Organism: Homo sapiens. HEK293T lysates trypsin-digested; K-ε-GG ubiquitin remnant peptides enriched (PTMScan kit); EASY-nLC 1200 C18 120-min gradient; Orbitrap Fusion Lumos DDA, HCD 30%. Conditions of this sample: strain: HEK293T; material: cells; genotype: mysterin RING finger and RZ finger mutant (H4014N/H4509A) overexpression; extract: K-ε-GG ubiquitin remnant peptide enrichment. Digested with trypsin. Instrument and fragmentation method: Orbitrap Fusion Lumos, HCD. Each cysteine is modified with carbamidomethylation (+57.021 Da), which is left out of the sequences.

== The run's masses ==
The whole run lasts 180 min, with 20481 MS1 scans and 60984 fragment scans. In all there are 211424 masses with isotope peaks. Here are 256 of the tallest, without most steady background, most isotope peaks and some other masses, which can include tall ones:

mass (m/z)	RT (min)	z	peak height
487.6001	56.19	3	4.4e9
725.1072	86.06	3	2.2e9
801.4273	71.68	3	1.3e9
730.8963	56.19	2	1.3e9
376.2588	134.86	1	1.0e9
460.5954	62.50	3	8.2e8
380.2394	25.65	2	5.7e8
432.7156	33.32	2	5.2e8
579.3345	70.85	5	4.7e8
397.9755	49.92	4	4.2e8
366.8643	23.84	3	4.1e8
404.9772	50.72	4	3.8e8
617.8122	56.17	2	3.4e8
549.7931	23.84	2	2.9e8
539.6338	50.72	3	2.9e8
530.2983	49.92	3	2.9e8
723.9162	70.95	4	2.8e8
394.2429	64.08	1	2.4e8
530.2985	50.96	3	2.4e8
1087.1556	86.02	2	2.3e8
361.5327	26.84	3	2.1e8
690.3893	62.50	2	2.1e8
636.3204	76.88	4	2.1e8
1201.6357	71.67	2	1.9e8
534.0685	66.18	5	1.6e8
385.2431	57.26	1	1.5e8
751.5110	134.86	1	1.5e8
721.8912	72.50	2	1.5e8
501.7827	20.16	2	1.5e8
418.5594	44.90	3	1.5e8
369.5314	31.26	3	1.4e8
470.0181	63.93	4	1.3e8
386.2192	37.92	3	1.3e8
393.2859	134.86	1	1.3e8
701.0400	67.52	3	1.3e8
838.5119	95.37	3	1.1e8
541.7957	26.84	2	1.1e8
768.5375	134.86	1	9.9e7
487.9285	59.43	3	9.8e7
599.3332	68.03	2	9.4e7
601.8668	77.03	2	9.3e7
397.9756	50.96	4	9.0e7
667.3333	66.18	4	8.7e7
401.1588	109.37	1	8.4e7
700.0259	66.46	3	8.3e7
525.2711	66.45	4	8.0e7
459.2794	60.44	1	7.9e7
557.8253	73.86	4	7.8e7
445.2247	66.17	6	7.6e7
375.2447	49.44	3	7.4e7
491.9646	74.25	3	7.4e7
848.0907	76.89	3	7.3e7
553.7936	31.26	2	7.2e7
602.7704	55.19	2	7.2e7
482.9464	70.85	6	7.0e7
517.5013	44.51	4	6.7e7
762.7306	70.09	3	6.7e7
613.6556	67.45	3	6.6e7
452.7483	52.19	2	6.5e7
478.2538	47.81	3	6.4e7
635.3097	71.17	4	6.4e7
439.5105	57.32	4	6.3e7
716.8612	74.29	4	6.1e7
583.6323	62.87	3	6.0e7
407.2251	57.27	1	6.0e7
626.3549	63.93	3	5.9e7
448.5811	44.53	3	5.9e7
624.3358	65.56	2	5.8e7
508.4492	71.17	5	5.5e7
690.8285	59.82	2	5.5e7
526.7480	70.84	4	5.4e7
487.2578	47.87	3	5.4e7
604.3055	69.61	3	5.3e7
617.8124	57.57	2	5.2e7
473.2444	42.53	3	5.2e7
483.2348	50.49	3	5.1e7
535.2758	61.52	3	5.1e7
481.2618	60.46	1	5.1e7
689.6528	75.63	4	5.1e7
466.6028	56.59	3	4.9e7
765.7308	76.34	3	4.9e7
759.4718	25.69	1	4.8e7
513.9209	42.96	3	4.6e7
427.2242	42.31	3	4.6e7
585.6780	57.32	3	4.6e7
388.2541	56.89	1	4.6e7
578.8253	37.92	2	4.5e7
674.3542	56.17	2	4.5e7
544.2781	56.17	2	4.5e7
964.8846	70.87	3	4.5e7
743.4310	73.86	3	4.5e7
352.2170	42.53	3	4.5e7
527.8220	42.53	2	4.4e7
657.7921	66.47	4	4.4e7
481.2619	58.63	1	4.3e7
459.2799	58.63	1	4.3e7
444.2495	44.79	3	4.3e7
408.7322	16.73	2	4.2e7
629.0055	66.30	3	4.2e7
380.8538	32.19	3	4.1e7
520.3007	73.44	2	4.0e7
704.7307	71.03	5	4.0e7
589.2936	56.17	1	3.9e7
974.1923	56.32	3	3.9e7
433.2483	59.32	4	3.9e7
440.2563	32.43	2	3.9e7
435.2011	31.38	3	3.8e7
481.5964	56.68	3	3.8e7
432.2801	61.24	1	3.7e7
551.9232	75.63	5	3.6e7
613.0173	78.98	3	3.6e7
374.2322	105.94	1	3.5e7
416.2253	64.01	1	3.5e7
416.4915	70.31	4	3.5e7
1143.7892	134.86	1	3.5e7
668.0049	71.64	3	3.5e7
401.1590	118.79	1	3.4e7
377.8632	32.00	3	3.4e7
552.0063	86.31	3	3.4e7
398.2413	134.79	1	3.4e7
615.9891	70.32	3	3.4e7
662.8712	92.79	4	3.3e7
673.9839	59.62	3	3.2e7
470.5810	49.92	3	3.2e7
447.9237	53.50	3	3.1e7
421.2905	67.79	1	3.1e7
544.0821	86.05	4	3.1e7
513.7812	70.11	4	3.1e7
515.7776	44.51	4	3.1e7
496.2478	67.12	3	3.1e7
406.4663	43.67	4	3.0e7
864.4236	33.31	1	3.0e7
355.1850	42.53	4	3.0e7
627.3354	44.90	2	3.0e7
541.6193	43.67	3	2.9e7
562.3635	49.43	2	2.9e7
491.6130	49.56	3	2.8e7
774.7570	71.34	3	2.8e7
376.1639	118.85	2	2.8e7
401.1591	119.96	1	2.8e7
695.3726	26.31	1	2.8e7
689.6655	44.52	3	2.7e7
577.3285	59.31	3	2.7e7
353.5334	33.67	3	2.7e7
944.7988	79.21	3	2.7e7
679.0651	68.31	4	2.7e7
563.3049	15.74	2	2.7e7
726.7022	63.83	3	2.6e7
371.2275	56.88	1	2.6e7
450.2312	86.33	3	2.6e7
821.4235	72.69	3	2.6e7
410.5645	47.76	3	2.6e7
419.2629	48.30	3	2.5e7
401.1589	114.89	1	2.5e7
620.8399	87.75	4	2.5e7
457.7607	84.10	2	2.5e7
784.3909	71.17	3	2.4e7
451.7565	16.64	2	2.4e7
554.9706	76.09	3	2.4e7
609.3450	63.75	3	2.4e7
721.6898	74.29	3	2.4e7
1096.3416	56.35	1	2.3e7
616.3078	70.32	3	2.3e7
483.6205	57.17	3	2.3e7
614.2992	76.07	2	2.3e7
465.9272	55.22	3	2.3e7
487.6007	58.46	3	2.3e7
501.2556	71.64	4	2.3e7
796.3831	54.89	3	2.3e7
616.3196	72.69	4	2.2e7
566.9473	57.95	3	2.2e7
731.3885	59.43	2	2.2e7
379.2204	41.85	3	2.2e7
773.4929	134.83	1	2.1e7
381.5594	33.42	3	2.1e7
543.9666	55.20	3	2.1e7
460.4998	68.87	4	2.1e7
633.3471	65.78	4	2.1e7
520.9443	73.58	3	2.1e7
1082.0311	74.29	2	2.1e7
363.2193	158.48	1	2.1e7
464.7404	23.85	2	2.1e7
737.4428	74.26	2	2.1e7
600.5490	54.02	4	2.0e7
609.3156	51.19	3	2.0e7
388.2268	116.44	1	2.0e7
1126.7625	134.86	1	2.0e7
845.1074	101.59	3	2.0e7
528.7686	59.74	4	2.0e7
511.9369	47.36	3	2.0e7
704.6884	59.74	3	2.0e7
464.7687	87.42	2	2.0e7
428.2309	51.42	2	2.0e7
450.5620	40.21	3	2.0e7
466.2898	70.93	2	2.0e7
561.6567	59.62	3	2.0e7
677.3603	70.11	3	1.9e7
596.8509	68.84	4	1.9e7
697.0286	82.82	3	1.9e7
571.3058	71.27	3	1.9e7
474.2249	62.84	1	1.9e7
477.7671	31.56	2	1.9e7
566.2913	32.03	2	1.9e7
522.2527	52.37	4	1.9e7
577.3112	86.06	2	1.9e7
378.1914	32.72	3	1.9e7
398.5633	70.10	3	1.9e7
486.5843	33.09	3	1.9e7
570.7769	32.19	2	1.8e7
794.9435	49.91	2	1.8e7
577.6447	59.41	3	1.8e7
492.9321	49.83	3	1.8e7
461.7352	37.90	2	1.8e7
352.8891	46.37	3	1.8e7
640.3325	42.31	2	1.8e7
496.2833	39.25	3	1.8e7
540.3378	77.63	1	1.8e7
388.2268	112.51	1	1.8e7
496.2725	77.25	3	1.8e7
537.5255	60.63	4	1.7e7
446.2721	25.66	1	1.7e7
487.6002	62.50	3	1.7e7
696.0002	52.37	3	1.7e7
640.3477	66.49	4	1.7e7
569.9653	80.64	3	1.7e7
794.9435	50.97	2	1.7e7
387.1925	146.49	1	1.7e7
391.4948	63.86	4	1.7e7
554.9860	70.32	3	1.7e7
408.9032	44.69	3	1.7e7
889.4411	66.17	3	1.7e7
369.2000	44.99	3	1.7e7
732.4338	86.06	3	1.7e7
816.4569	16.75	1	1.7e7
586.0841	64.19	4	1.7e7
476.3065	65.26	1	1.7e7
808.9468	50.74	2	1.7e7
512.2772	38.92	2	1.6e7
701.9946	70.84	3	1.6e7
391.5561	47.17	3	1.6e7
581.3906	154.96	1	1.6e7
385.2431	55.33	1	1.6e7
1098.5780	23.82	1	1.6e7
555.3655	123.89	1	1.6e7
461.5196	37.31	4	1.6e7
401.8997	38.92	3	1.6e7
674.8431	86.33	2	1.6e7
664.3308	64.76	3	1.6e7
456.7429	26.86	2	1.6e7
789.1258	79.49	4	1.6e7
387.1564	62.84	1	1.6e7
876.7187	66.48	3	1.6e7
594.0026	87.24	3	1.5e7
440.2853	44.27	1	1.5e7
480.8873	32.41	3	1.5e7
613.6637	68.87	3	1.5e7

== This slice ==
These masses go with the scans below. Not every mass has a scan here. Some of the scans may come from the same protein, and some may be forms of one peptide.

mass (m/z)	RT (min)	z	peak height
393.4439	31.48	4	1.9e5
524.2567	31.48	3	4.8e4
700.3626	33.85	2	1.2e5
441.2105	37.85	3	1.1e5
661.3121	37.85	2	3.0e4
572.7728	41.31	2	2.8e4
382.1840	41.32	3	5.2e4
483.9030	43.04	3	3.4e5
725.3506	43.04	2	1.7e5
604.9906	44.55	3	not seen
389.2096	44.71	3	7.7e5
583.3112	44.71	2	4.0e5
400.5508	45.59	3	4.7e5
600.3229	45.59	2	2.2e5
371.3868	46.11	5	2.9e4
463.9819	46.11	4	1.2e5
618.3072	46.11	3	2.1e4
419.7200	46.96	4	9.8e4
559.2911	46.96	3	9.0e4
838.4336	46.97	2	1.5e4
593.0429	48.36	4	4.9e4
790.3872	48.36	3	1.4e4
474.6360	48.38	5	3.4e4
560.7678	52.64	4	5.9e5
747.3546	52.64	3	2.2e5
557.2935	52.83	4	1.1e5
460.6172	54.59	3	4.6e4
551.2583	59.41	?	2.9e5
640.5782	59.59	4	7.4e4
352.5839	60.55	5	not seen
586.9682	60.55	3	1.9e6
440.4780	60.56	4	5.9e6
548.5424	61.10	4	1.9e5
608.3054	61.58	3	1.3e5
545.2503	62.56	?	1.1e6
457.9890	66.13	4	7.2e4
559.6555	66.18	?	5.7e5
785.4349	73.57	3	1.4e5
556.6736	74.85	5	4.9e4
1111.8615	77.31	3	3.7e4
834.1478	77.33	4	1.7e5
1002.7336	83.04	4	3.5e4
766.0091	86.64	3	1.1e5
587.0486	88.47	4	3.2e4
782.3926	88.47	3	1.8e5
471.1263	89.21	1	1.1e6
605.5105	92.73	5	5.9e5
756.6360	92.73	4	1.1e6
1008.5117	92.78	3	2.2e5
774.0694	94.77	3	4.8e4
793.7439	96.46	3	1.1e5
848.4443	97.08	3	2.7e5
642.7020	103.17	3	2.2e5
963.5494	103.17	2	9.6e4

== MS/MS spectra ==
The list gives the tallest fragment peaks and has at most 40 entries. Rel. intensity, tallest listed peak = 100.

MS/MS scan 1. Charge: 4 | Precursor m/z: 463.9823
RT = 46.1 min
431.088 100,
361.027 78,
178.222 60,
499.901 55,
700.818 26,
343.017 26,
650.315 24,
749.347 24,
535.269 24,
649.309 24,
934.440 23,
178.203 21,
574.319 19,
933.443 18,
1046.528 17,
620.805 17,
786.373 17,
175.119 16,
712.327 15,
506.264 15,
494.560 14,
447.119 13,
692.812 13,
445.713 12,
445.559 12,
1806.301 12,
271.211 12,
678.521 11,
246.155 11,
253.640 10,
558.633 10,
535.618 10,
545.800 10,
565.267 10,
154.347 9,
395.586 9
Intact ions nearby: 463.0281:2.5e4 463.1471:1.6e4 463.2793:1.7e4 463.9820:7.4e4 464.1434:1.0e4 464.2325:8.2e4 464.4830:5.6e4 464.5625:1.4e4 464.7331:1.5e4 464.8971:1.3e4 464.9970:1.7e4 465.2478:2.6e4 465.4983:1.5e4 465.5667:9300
Peptide: K(gg)LPCGHLFHNSCLR (0.99)
Protein: E3 ubiquitin-protein ligase AMFR (AMFR, Q9UKV5)
Assigned peaks:
y1+	175.119
y12+++	499.901
y4+	535.269
y10++	620.805
y5+	649.309
y11++	700.818
int PCGHLF	712.327
y12++	749.347
y6+	786.373
y7+	933.443
y8+	1046.528

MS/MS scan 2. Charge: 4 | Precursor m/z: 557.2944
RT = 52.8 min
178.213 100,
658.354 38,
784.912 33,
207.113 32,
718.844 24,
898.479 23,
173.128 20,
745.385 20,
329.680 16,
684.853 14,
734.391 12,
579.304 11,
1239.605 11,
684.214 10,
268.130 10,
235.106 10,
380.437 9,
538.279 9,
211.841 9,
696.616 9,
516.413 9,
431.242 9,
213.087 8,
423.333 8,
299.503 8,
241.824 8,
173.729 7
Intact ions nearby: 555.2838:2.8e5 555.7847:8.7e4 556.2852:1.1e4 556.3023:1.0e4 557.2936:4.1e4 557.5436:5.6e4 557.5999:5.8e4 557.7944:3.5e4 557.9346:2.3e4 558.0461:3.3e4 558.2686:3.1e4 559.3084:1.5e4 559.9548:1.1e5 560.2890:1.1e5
Peptide: ETTVGAVTVTHK(gg)QLTDFHK (0.60)
Protein: Transportin-3 (TNPO3, Q9Y5L0), if the peptide is right
Assigned peaks:
b2-H2O+	213.087
y3+	431.242
y10++	684.853
y11++	734.391
y12++	784.912
b16++	898.479

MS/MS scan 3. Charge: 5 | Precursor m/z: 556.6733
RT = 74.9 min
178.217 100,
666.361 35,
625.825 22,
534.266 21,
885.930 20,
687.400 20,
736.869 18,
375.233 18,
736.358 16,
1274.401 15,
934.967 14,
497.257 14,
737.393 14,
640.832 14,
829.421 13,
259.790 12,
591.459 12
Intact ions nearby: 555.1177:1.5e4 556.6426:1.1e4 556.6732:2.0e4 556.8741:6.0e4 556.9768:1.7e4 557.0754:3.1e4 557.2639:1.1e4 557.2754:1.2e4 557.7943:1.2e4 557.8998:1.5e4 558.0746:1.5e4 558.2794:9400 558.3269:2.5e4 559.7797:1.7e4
Peptide: HVNIDHLHVGWYQSTYYGSFVTR (0.60)
Protein: Eukaryotic translation initiation factor 3 subunit H (EIF3H, O15372), if the peptide is right
Assigned peaks:
y3+	375.233
y6+	666.361
b12++	736.358
b7+	829.421
b15-NH3++	885.930

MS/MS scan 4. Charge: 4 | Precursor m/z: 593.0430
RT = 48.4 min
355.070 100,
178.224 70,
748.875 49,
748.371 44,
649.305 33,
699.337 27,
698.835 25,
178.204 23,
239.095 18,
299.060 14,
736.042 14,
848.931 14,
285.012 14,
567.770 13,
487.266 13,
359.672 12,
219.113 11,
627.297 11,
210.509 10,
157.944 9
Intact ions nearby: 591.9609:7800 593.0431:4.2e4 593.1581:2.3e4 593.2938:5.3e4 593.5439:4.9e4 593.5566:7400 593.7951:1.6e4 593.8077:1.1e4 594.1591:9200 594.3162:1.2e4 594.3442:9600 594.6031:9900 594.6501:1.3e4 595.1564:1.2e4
Peptide: YMK(gg)HTVVVYCDRDTQLAR (0.90)
Protein: Dephospho-CoA kinase domain-containing protein (DCAKD, Q8WVC6)
Assigned peaks:
y9++	567.770
y10++	649.305
y11++	698.835
y11++ M+1	699.337
y17+++	736.042
y12++	748.371
y12++ M+1	748.875

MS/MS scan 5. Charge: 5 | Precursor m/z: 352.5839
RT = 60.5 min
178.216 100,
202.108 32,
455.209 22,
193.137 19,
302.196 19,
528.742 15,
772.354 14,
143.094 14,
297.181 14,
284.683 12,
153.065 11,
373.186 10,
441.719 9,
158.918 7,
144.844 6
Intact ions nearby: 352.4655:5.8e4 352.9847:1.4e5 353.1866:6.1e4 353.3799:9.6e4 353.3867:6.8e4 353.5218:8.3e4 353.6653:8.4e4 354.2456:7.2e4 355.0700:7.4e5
Peptide: YREWHHFLVVNMK (0.90)
Protein: Phosphatidylethanolamine-binding protein 1 (PEBP1, P30086)
Assigned peaks:
b6++	455.209
b7++	528.742
b5+	772.354

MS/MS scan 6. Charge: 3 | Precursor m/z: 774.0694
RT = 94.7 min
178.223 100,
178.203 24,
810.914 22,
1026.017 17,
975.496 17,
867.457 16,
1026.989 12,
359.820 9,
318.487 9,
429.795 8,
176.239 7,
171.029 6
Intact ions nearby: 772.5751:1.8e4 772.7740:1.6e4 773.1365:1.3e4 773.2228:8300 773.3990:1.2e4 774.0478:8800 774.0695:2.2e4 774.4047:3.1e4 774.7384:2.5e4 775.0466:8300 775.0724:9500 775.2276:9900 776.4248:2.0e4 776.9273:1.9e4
Peptide: VGLTSEILNSFEHEFLSK(gg)R (0.60)
Protein: DNA polymerase alpha subunit B (POLA2, Q14181), if the peptide is right
Assigned peaks:
y12++	810.914
y13++	867.457
y15++	975.496
y16++	1026.017

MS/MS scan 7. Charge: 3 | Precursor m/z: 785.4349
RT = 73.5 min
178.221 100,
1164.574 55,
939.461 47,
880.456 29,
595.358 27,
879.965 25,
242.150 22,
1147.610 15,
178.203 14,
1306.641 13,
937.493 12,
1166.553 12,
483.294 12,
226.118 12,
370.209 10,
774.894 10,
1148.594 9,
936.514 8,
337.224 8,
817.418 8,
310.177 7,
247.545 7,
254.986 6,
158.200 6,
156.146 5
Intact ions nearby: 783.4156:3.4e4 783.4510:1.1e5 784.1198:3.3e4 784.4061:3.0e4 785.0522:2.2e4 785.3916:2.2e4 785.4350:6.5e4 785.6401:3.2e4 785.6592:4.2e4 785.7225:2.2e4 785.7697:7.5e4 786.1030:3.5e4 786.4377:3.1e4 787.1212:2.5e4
Peptide: LQQLLPLK(gg)AAPQPSVSCVYK (0.90)
Protein: Vitamin K-dependent gamma-carboxylase (GGCX, P38435)
Assigned peaks:
int PQ	226.118
b2+	242.150
y2+	310.177
b3+	370.209
b4+	483.294
int PLK(gg)AA	595.358
y13++	774.894
y15++	879.965
y16++	936.514
y8+	939.461
y10+	1164.574
y12+	1306.641

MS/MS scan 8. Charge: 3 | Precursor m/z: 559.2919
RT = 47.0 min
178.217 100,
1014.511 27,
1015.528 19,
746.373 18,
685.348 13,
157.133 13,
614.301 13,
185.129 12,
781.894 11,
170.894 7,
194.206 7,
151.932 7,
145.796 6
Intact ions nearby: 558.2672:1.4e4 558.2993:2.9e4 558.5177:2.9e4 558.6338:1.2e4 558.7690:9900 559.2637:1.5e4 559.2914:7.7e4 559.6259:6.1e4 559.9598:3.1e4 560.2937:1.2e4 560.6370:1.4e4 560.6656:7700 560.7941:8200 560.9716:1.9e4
Peptide: LASNYISK(gg)AGICHK (0.90)
Protein: Acyl-coenzyme A thioesterase MBLAC2 (MBLAC2, Q68D91)
Assigned peaks:
a2+	157.133
b2+	185.129
y5+	614.301
y6+	685.348
y12++	746.373
y13++	781.894
y8+	1014.511

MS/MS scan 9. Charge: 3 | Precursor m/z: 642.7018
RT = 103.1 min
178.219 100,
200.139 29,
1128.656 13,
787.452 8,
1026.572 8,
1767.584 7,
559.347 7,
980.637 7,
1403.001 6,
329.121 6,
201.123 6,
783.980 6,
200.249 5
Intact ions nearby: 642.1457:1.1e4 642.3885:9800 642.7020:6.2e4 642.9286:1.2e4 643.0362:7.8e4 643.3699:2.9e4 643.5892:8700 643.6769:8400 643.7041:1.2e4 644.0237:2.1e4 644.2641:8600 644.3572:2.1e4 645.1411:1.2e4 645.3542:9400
Peptide: NINITK(gg)DLLDLLVEAK (0.90)
Protein: ATP-dependent RNA helicase DDX3X (DDX3X, O00571)
Assigned peaks:
a2+	200.139
y2-NH3+	201.123
y5+	559.347
y7+	787.452
b8+	1026.572
y10+	1128.656

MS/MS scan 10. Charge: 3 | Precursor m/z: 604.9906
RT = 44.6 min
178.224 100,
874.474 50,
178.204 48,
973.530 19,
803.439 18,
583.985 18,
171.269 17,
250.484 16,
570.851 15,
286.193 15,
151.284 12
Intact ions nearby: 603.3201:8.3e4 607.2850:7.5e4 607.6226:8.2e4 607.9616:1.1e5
Peptide: VKDASPNQVAEK(gg)VASR (0.60)
Protein: ER membrane protein complex subunit 8 (EMC8, O43402), if the peptide is right
Assigned peaks:
y6+	803.439
y7+	874.474
y8+	973.530

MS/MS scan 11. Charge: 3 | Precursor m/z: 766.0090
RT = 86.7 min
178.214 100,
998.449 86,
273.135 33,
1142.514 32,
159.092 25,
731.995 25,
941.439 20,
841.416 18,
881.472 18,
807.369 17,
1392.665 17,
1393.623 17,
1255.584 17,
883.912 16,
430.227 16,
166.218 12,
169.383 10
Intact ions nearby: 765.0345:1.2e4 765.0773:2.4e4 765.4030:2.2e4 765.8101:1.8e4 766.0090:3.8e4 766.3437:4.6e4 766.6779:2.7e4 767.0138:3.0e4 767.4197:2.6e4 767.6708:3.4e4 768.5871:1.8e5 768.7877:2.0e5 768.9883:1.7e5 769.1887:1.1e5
Peptide: NWDDMK(gg)HLWDYTFGPEK (0.90)
Protein: Actin-related protein 2 (ACTR2, P61160)
Assigned peaks:
imm(W)	159.092
a2+	273.135
y4+	430.227
y7+	841.416
y15++	998.449
y9+	1142.514
y10+	1255.584
y11+	1392.665

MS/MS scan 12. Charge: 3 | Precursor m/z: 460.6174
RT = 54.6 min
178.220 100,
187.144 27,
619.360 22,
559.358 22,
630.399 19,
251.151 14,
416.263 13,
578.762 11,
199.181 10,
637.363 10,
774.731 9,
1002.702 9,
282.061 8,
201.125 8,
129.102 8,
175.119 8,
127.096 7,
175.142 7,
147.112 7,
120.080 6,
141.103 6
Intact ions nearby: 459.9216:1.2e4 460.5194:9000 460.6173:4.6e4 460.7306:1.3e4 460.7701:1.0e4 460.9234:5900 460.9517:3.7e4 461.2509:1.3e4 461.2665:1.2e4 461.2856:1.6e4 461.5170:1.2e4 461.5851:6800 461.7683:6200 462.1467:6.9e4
Peptide: HLSVVTLAAK(gg)VK (0.90)
Protein: COP9 signalosome complex subunit 7a (COPS7A, Q9UBW8)
Assigned peaks:
y1-H2O+	129.102
y1+	147.112
b2+	251.151
y4+	559.358
b6-H2O+	619.360
y5+	630.399
b6+	637.363

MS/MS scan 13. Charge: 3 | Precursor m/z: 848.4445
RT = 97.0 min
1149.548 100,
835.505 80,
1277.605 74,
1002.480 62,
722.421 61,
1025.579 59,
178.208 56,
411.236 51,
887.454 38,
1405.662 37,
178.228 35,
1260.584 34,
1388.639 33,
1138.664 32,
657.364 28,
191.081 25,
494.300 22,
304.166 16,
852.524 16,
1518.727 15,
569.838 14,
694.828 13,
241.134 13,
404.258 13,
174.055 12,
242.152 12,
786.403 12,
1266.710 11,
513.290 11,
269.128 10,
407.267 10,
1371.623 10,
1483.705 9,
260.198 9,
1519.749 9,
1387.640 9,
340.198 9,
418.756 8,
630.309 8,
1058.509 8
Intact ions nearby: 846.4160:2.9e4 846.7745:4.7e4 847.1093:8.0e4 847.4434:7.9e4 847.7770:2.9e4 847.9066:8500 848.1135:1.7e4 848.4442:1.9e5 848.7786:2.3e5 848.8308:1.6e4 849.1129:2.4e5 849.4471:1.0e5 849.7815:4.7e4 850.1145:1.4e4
Peptide: QQLEEIRLKQEQQETSGTK(gg)R (0.60)
Protein: Tubulin polyglutamylase TTLL13 (TTLL13, A6NNM8), if the peptide is right
Assigned peaks:
b9++	569.838
y10-H2O++	630.309
y11-NH3++	694.828
y8-H2O+	1002.480
b9+	1138.664
y10-NH3+	1260.584
b10+	1266.710
y10+	1277.605
y11-H2O+	1387.640
y11-NH3+	1388.639
y11+	1405.662

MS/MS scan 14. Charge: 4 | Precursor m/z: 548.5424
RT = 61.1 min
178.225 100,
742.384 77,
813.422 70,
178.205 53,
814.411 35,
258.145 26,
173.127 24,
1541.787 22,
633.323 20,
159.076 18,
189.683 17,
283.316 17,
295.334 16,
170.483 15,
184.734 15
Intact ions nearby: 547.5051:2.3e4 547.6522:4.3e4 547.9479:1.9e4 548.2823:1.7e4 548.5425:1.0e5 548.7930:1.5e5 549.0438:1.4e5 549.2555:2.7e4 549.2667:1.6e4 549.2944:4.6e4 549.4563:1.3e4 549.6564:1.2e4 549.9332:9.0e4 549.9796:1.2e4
Peptide: SAVADK(gg)HELLSLASSNHLGK (0.90)
Protein: Eukaryotic translation initiation factor 3 subunit H (EIF3H, O15372)
Assigned peaks:
b2+	159.076
b3+	258.145
b11++	633.323
y7+	742.384
y8+	813.422

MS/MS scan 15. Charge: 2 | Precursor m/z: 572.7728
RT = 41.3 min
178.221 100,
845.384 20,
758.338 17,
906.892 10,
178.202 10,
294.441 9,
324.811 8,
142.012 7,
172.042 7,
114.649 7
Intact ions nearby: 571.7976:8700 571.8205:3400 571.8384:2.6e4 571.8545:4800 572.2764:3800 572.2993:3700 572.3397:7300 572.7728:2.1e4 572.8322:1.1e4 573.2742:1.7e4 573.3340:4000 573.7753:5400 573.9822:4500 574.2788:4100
Peptide: GK(gg)SSFFSDR (0.90)
Protein: ATP-dependent RNA helicase DDX3X (DDX3X, O00571)
Assigned peaks:
y6+	758.338
y7+	845.384

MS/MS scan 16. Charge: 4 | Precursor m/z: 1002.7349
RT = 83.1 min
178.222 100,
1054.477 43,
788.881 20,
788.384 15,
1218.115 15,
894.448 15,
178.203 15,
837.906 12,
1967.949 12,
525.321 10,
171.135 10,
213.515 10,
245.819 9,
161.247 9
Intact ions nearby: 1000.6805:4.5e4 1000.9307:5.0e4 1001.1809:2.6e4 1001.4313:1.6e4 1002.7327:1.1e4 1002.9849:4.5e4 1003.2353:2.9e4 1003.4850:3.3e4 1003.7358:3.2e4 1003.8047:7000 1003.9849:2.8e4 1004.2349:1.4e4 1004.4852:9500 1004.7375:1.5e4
Peptide: MEIVDHALHALTDEVIIPHSGWEREPNEDCK(gg)PR (0.60)
Protein: Catenin delta-1 (CTNND1, O60716), if the peptide is right
Assigned peaks:
b14++	788.384
b14++ M+1	788.881
b15++	837.906
b16++	894.448
y16++	1054.477

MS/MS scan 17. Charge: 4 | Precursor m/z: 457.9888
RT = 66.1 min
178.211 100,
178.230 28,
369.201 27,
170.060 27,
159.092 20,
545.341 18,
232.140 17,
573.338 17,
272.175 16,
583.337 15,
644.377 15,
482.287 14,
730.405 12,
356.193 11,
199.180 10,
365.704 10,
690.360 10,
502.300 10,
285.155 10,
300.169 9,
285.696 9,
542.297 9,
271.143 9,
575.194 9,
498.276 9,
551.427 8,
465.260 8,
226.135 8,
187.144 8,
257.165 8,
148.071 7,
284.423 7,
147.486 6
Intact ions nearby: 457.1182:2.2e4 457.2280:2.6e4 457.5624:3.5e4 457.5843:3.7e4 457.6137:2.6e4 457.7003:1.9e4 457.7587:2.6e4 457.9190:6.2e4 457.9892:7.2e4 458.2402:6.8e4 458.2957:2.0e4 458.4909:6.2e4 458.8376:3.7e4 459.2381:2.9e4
Peptide: WLIEK(gg)EGEFTLHGR (0.99)
Protein: Non-structural maintenance of chromosomes element 1 homolog (NSMCE1, Q8WV22)
Assigned peaks:
imm(W)	159.092
y2+	232.140
a2+	272.175
b2+	300.169
y6++	365.704
y3+	369.201
y4-NH3+	465.260
y4+	482.287
b4+	542.297
y5+	583.337
y6+	730.405

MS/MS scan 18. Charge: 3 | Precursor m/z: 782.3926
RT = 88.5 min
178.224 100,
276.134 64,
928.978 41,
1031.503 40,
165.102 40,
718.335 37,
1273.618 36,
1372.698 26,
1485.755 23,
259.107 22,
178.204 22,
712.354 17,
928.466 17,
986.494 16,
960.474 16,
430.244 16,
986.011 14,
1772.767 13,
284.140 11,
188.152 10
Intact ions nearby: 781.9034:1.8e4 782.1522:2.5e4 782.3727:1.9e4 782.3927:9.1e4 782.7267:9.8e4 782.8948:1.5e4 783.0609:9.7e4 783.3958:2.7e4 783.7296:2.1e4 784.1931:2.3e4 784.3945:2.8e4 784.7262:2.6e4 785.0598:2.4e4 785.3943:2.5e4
Peptide: FQVDPSGEIVELAK(gg)GACPWK (0.90)
Protein: MYG1 exonuclease (MYG1, Q9HB07)
Assigned peaks:
b2-NH3+	259.107
b2+	276.134
int PW	284.140
y3+	430.244
y6+	718.335
y16++	928.466
y7+	960.474
y8+	1031.503
y10+	1273.618
y11+	1372.698

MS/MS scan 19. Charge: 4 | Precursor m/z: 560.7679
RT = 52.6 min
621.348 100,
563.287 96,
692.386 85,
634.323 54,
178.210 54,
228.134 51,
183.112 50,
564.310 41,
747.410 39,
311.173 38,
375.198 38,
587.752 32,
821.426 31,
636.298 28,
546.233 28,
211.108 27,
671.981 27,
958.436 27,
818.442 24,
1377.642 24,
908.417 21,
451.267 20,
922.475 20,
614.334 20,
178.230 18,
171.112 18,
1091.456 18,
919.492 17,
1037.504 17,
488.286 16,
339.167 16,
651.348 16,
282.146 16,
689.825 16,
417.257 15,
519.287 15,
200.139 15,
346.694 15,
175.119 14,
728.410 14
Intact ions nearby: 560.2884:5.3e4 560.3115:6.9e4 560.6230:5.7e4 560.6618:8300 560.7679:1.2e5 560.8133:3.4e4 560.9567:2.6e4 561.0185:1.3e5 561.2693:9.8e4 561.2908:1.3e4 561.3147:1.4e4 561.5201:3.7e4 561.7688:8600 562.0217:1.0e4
Peptide: LNPTWNHPDQDTEAGFK(gg)R (0.99)
Protein: MYG1 exonuclease (MYG1, Q9HB07)
Assigned peaks:
y1+	175.119
a2+	200.139
b2-NH3+	211.108
b2+	228.134
y4++	311.173
y5++	346.694
y2+	417.257
y4+	621.348
y5+	692.386
y6+	821.426
y7+	922.475
y15++	958.436
y8+	1037.504
y11+	1377.642

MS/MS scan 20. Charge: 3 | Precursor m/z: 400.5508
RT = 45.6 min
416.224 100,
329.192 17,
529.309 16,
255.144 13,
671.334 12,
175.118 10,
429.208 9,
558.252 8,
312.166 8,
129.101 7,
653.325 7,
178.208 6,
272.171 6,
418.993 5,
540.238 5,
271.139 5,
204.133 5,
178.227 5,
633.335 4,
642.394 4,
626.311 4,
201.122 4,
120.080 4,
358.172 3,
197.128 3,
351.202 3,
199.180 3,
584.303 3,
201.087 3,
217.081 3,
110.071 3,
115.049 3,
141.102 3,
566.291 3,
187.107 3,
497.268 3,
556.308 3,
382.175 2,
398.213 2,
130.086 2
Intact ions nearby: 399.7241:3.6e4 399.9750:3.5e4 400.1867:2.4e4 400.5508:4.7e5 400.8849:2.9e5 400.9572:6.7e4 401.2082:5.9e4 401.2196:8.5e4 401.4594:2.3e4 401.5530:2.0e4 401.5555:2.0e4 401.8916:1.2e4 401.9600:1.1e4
Peptide: DK(gg)AELISGPR (0.99)
Protein: Vitamin K-dependent gamma-carboxylase (GGCX, P38435)
Assigned peaks:
y1+	175.118
int AE	201.087
int IS	201.122
y2-NH3+	255.144
y2+	272.171
y3-NH3+	312.166
y3+	329.192
b2+	358.172
y4-H2O+	398.213
y4+	416.224
b3+	429.208
y5+	529.309
b4-H2O+	540.238
int K(gg)AEL	556.308
b4+	558.252
y6+	642.394
b5-H2O+	653.325
b5+	671.334

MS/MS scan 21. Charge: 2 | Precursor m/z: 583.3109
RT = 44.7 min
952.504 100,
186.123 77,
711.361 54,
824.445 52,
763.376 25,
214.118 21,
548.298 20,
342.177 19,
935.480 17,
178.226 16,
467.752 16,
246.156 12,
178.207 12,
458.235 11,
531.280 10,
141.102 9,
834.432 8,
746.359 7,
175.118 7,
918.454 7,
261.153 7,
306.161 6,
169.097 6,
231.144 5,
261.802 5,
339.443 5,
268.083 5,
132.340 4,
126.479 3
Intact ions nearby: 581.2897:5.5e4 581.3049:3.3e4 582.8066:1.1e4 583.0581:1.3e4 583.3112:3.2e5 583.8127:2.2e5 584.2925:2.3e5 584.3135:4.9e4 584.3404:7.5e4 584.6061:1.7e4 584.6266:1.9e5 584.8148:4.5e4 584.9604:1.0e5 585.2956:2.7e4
Peptide: NVQLYK(gg)MR (0.99)
Protein: Proteasome subunit beta type-2 (PSMB2, P49721)
Assigned peaks:
y1+	175.118
a2+	186.123
b2+	214.118
y2+	306.161
b3+	342.177
y3+	548.298
y4+	711.361
y5+	824.445
y6-NH3+	935.480
y6+	952.504

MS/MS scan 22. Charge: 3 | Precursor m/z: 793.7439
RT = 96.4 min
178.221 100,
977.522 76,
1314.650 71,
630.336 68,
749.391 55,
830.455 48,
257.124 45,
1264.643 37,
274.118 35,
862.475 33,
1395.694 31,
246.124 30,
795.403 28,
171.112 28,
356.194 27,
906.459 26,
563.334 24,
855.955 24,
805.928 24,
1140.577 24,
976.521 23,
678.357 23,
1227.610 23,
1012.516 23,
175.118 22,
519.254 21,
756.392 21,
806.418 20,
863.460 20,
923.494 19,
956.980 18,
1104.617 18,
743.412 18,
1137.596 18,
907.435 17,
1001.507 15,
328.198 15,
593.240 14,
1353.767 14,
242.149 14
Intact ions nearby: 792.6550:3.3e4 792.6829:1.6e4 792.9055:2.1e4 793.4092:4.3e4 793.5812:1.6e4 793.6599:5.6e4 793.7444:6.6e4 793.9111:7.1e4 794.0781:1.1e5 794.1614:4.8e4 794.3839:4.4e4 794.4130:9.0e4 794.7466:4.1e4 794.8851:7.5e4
Peptide: AANVLVSESLMCK(gg)IADFGLAR (0.99)
Protein: Tyrosine-protein kinase Lyn (LYN, P07948)
Assigned peaks:
y1+	175.118
int GLA	242.149
b3+	257.124
a4+	328.198
b4+	356.194
y5+	563.334
y6+	678.357
y7+	749.391
y8+	862.475
y15++	906.459
y17++	1012.516
y9+	1104.617
y10+	1264.643
y11+	1395.694

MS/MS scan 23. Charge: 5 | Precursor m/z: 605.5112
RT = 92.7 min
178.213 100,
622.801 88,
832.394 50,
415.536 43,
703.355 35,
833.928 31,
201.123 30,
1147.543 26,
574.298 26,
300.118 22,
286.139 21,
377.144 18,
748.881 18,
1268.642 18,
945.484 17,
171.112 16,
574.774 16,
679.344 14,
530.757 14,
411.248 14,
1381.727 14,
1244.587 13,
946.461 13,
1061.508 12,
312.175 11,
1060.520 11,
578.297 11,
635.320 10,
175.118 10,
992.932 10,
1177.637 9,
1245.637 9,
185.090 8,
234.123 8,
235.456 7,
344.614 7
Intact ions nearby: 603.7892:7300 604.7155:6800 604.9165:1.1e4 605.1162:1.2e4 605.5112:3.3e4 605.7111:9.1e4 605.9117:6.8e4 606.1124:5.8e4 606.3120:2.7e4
Peptide: GLDISNVK(gg)HVINFDLPSDIEEYVHR (0.99)
Protein: ATP-dependent RNA helicase DDX3X (DDX3X, O00571)
Assigned peaks:
b2+	171.112
y1+	175.118
int IS	201.123
b3+	286.139
int PSD	300.118
y2+	312.175
int NFD	377.144
y3+	411.248
y10+++	415.536
y8++	530.757
y10++	622.801
y11++	679.344
y5+	703.355
y6+	832.394
b14++	833.928
y7+	945.484
y8+	1060.520
y9+	1147.543
b10+	1177.637
y10+	1244.587

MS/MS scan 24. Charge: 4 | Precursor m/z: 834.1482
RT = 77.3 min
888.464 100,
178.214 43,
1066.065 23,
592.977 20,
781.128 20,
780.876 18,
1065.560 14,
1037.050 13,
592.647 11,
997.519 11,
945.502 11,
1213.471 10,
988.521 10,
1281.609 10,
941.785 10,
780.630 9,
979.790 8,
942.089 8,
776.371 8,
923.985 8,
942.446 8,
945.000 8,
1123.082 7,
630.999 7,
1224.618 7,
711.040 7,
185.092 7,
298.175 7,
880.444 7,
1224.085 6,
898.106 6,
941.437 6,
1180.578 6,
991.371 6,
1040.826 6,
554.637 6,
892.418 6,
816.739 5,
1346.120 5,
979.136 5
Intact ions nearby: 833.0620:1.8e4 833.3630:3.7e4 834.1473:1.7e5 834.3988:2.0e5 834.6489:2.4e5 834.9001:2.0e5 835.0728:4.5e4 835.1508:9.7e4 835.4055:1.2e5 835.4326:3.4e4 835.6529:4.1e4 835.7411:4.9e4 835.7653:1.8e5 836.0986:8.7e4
Peptide: VDPSLMEDSDDGPSLPTK(gg)QNEEFRPFIR (0.90)
Protein: Protein RER1 (RER1, O15258)
Assigned peaks:
int PS	185.092
int PSL	298.175
y13+++	592.647
y13+++ M+1	592.977
y13++	888.464
y23+++	941.437
y14++	945.000
y14++ M+1	945.502
y24+++	979.136
y15++	988.521
y16++	1037.050
y17++	1065.560
y17++ M+1	1066.065
y18++	1123.082
y19++	1180.578
y20++	1224.085
y21++	1281.609
y22++	1346.120

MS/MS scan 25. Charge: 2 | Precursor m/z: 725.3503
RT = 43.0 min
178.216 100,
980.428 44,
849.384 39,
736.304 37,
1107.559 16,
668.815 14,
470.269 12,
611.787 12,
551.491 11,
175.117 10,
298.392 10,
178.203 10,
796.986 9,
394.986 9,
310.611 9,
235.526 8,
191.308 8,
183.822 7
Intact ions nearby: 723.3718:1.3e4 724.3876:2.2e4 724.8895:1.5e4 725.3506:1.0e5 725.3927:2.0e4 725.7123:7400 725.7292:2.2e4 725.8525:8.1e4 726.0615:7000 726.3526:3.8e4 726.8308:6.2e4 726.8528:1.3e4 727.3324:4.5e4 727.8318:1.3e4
Peptide: INK(gg)MLSCAGADR (0.99)
Protein: Large ribosomal subunit protein uL16 (RPL10, P27635) (or a close relative)
Assigned peaks:
y1+	175.117
b3+	470.269
y10++	611.787
y11++	668.815
y7+	736.304
y8+	849.384
y9+	980.428

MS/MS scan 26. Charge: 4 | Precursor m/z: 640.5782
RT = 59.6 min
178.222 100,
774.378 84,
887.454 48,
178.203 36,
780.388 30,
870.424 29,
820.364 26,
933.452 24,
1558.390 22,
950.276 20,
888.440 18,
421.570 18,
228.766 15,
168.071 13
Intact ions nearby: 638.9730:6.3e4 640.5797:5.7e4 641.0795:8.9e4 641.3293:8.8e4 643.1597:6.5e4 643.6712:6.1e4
Peptide: QRYEDQLK(gg)QQQLLNEENLR (0.90)
Protein: ATPase family AAA domain-containing protein 3A (ATAD3A, Q9NVI7) (or a close relative)
Assigned peaks:
y6+	774.378
b11++	780.388
b6+	820.364
y7-NH3+	870.424
y7+	887.454
b7+	933.452

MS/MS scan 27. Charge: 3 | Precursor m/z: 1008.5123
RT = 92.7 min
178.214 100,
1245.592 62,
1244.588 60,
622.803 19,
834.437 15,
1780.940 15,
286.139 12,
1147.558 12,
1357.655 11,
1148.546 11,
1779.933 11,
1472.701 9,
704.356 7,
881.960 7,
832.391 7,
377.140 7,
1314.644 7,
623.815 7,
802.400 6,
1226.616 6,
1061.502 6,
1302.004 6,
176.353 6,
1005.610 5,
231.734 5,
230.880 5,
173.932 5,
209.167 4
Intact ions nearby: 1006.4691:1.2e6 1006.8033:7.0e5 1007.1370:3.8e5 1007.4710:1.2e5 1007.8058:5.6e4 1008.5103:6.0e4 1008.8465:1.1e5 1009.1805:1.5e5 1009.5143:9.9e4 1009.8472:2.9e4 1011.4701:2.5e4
The same neutral mass as scan 23, in a different charge state and at about the same time. Shared peaks include scan 23's b3+, y6+, y10+ and y10++.
Peptide: GLDISNVK(gg)HVINFDLPSDIEEYVHR (0.90)
Protein: ATP-dependent RNA helicase DDX3X (DDX3X, O00571)
Assigned peaks:
b3+	286.139
y10++	622.803
y6+	832.391
b15-NH3++	881.960
y10+	1244.588
y10+ M+1	1245.592
y12+	1472.701
b15+	1779.933
b15+ M+1	1780.940

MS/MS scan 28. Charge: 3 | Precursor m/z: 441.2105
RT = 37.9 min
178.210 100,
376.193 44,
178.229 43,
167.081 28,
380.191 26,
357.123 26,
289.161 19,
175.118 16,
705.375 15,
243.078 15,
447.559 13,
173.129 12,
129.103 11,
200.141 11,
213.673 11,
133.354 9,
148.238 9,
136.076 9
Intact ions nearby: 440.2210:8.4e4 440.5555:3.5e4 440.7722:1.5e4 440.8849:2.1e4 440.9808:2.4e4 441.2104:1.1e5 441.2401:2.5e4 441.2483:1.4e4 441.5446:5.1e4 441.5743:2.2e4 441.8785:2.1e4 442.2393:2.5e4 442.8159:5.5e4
Peptide: EMNLESK(gg)SGGR (0.90)
Protein: Zinc finger protein 512 (ZNF512, Q96ME7)
Assigned peaks:
y1+	175.118
b2-H2O+	243.078
y3+	289.161
b3-H2O+	357.123
y4+	376.193
y6+	705.375

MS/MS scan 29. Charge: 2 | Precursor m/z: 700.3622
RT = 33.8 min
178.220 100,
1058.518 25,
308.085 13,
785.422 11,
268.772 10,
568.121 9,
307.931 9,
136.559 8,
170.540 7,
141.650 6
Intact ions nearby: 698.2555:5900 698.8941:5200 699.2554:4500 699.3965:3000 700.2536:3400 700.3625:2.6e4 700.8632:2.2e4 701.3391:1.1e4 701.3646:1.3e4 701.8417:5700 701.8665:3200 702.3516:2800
Peptide: VK(gg)DASPNQVAEK (0.60)
Protein: ER membrane protein complex subunit 8 (EMC8, O43402), if the peptide is right
Assigned peaks:
y7+	785.422
y10+	1058.518

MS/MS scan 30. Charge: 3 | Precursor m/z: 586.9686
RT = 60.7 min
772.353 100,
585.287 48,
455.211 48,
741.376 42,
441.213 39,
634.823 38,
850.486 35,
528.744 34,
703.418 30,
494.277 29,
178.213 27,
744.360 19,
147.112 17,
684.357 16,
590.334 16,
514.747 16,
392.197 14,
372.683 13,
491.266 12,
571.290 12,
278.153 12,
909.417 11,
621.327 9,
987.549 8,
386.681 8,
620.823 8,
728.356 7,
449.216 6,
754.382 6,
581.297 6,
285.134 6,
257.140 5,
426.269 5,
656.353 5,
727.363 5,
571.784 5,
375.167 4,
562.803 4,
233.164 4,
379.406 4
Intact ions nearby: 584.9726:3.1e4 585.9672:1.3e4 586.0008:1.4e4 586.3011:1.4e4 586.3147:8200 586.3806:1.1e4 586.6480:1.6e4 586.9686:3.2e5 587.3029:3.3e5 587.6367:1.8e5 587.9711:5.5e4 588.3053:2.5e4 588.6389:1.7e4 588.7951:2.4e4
The same neutral mass as scan 5, in a different charge state and at about the same time. Recurring here: that scan's b5+, b6++ and b7++.
Peptide: YREWHHFLVVNMK (0.99)
Protein: Phosphatidylethanolamine-binding protein 1 (PEBP1, P30086)
Assigned peaks:
y1+	147.112
int HF-CO	257.140
y2+	278.153
int HF	285.134
y3-NH3+	375.167
b5++	386.681
y3+	392.197
int LVVN	426.269
b3+	449.216
b6++	455.211
y4+	491.266
y8++	494.277
b7++	528.744
y9++	562.803
p-NH3+++	581.297
b8++	585.287
y5+	590.334
b9++	634.823
b10++	684.357
y6+	703.418
b11++	741.376
a5+	744.360
b5+	772.353
y7+	850.486
b6+	909.417
y8+	987.549

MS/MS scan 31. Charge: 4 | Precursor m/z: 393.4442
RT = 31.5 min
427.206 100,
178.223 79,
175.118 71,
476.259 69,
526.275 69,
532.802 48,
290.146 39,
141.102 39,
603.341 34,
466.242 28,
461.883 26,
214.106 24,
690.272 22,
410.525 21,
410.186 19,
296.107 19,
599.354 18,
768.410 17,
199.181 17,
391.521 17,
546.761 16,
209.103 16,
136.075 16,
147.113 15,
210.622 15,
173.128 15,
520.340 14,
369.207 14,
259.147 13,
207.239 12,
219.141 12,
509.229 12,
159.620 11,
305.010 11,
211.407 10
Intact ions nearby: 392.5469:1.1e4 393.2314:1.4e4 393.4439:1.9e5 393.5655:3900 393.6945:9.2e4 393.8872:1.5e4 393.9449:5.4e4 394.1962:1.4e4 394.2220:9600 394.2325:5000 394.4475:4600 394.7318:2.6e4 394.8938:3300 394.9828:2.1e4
Peptide: LQTHCYK(gg)VHDR (0.99)
Protein: Non-structural maintenance of chromosomes element 1 homolog (NSMCE1, Q8WV22)
Assigned peaks:
imm(Y)	136.075
y1+	175.118
y3++	214.106
y2+	290.146
y8+++	410.186
y8+++ M+1	410.525
y3+	427.206
y6++	466.242
y4+	526.275
y5+	768.410

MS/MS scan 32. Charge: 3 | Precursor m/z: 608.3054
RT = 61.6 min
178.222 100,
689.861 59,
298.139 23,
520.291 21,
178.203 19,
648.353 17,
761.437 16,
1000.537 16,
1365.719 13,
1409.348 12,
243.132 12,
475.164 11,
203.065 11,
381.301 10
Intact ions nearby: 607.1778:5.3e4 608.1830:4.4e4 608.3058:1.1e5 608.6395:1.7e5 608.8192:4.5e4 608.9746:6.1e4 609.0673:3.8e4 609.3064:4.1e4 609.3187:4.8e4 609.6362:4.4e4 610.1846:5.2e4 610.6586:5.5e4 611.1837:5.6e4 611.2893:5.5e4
Peptide: DSLEPTYQQLQK(gg)MK (0.90)
Protein: Tetratricopeptide repeat protein 28 (TTC28, Q96AY4)
Assigned peaks:
b2+	203.065
int LE	243.132
b3-H2O+	298.139
y3+	520.291
y4+	648.353
y10++	689.861
y5+	761.437
y7-NH3+	1000.537

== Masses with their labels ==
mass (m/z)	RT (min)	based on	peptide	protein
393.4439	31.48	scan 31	LQTHCYK(gg)VHDR	NSMCE1
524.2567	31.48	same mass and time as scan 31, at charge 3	LQTHCYK(gg)VHDR	NSMCE1
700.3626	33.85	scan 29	VK(gg)DASPNQVAEK (uncertain)	EMC8, if the peptide is right
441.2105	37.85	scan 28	EMNLESK(gg)SGGR	ZNF512
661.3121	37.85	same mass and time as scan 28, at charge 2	EMNLESK(gg)SGGR	ZNF512
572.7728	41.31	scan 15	GK(gg)SSFFSDR	DDX3X
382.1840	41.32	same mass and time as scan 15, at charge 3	GK(gg)SSFFSDR	DDX3X
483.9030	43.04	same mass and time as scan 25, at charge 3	INK(gg)MLSCAGADR	RPL10 (or a close relative)
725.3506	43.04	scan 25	INK(gg)MLSCAGADR	RPL10 (or a close relative)
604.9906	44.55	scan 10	VKDASPNQVAEK(gg)VASR (uncertain)	EMC8, if the peptide is right
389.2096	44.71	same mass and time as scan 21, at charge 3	NVQLYK(gg)MR	PSMB2
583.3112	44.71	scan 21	NVQLYK(gg)MR	PSMB2
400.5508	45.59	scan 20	DK(gg)AELISGPR	GGCX
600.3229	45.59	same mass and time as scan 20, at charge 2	DK(gg)AELISGPR	GGCX
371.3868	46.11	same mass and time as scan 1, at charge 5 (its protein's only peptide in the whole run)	K(gg)LPCGHLFHNSCLR	AMFR (rests on one peptide)
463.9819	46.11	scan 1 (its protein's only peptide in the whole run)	K(gg)LPCGHLFHNSCLR	AMFR (rests on one peptide)
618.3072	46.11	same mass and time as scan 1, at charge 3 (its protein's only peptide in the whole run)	K(gg)LPCGHLFHNSCLR	AMFR (rests on one peptide)
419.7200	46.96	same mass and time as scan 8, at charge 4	LASNYISK(gg)AGICHK	MBLAC2
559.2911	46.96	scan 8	LASNYISK(gg)AGICHK	MBLAC2
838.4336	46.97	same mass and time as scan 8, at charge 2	LASNYISK(gg)AGICHK	MBLAC2
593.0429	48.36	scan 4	YMK(gg)HTVVVYCDRDTQLAR	DCAKD
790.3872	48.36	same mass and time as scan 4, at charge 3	YMK(gg)HTVVVYCDRDTQLAR	DCAKD
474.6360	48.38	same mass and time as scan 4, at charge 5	YMK(gg)HTVVVYCDRDTQLAR	DCAKD
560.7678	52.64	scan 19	LNPTWNHPDQDTEAGFK(gg)R	MYG1
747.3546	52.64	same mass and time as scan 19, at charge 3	LNPTWNHPDQDTEAGFK(gg)R	MYG1
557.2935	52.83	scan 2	ETTVGAVTVTHK(gg)QLTDFHK (uncertain)	TNPO3, if the peptide is right
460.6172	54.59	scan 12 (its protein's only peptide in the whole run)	HLSVVTLAAK(gg)VK	COPS7A (rests on one peptide)
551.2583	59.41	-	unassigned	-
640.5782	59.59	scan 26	QRYEDQLK(gg)QQQLLNEENLR	ATAD3A (or a close relative)
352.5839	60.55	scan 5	YREWHHFLVVNMK	PEBP1
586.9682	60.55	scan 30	YREWHHFLVVNMK	PEBP1
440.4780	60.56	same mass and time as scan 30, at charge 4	YREWHHFLVVNMK	PEBP1
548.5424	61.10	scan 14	SAVADK(gg)HELLSLASSNHLGK	EIF3H
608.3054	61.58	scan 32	DSLEPTYQQLQK(gg)MK	TTC28
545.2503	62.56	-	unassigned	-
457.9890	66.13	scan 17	WLIEK(gg)EGEFTLHGR	NSMCE1
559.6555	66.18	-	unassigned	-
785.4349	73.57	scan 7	LQQLLPLK(gg)AAPQPSVSCVYK	GGCX
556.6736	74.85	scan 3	HVNIDHLHVGWYQSTYYGSFVTR (uncertain)	EIF3H, if the peptide is right
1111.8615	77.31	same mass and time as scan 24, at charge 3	VDPSLMEDSDDGPSLPTK(gg)QNEEFRPFIR	RER1
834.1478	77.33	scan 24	VDPSLMEDSDDGPSLPTK(gg)QNEEFRPFIR	RER1
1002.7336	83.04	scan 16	MEIVDHALHALTDEVIIPHSGWEREPNEDCK(gg)PR (uncertain)	CTNND1, if the peptide is right
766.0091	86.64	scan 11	NWDDMK(gg)HLWDYTFGPEK	ACTR2
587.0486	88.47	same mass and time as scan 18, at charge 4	FQVDPSGEIVELAK(gg)GACPWK	MYG1
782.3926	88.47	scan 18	FQVDPSGEIVELAK(gg)GACPWK	MYG1
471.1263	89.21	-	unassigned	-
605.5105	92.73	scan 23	GLDISNVK(gg)HVINFDLPSDIEEYVHR	DDX3X
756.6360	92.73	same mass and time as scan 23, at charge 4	GLDISNVK(gg)HVINFDLPSDIEEYVHR	DDX3X
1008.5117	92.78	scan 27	GLDISNVK(gg)HVINFDLPSDIEEYVHR	DDX3X
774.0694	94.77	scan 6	VGLTSEILNSFEHEFLSK(gg)R (uncertain)	POLA2, if the peptide is right
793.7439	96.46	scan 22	AANVLVSESLMCK(gg)IADFGLAR	LYN
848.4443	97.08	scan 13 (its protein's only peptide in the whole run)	QQLEEIRLKQEQQETSGTK(gg)R (uncertain)	TTLL13, if the peptide is right (rests on one peptide)
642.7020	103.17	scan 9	NINITK(gg)DLLDLLVEAK	DDX3X
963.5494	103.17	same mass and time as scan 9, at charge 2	NINITK(gg)DLLDLLVEAK	DDX3X

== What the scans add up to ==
- Scans 7 and 20: 2 peptides of Vitamin K-dependent gamma-carboxylase (GGCX, P38435). These scans cover residues 20-29 and 327-346 of its 758 residues.
- Scans 9, 15, 23 and 27: 3 peptides of ATP-dependent RNA helicase DDX3X (DDX3X, O00571). These scans cover residues 80-88, 504-528 and 549-564 of its 662 residues.
- Scans 17 and 31: 2 peptides of Non-structural maintenance of chromosomes element 1 homolog (NSMCE1, Q8WV22). These scans cover residues 36-46 and 158-171 of its 266 residues.
- Scans 18 and 19: 2 peptides of MYG1 exonuclease (MYG1, Q9HB07). These scans cover residues 202-219 and 254-273 of its 376 residues.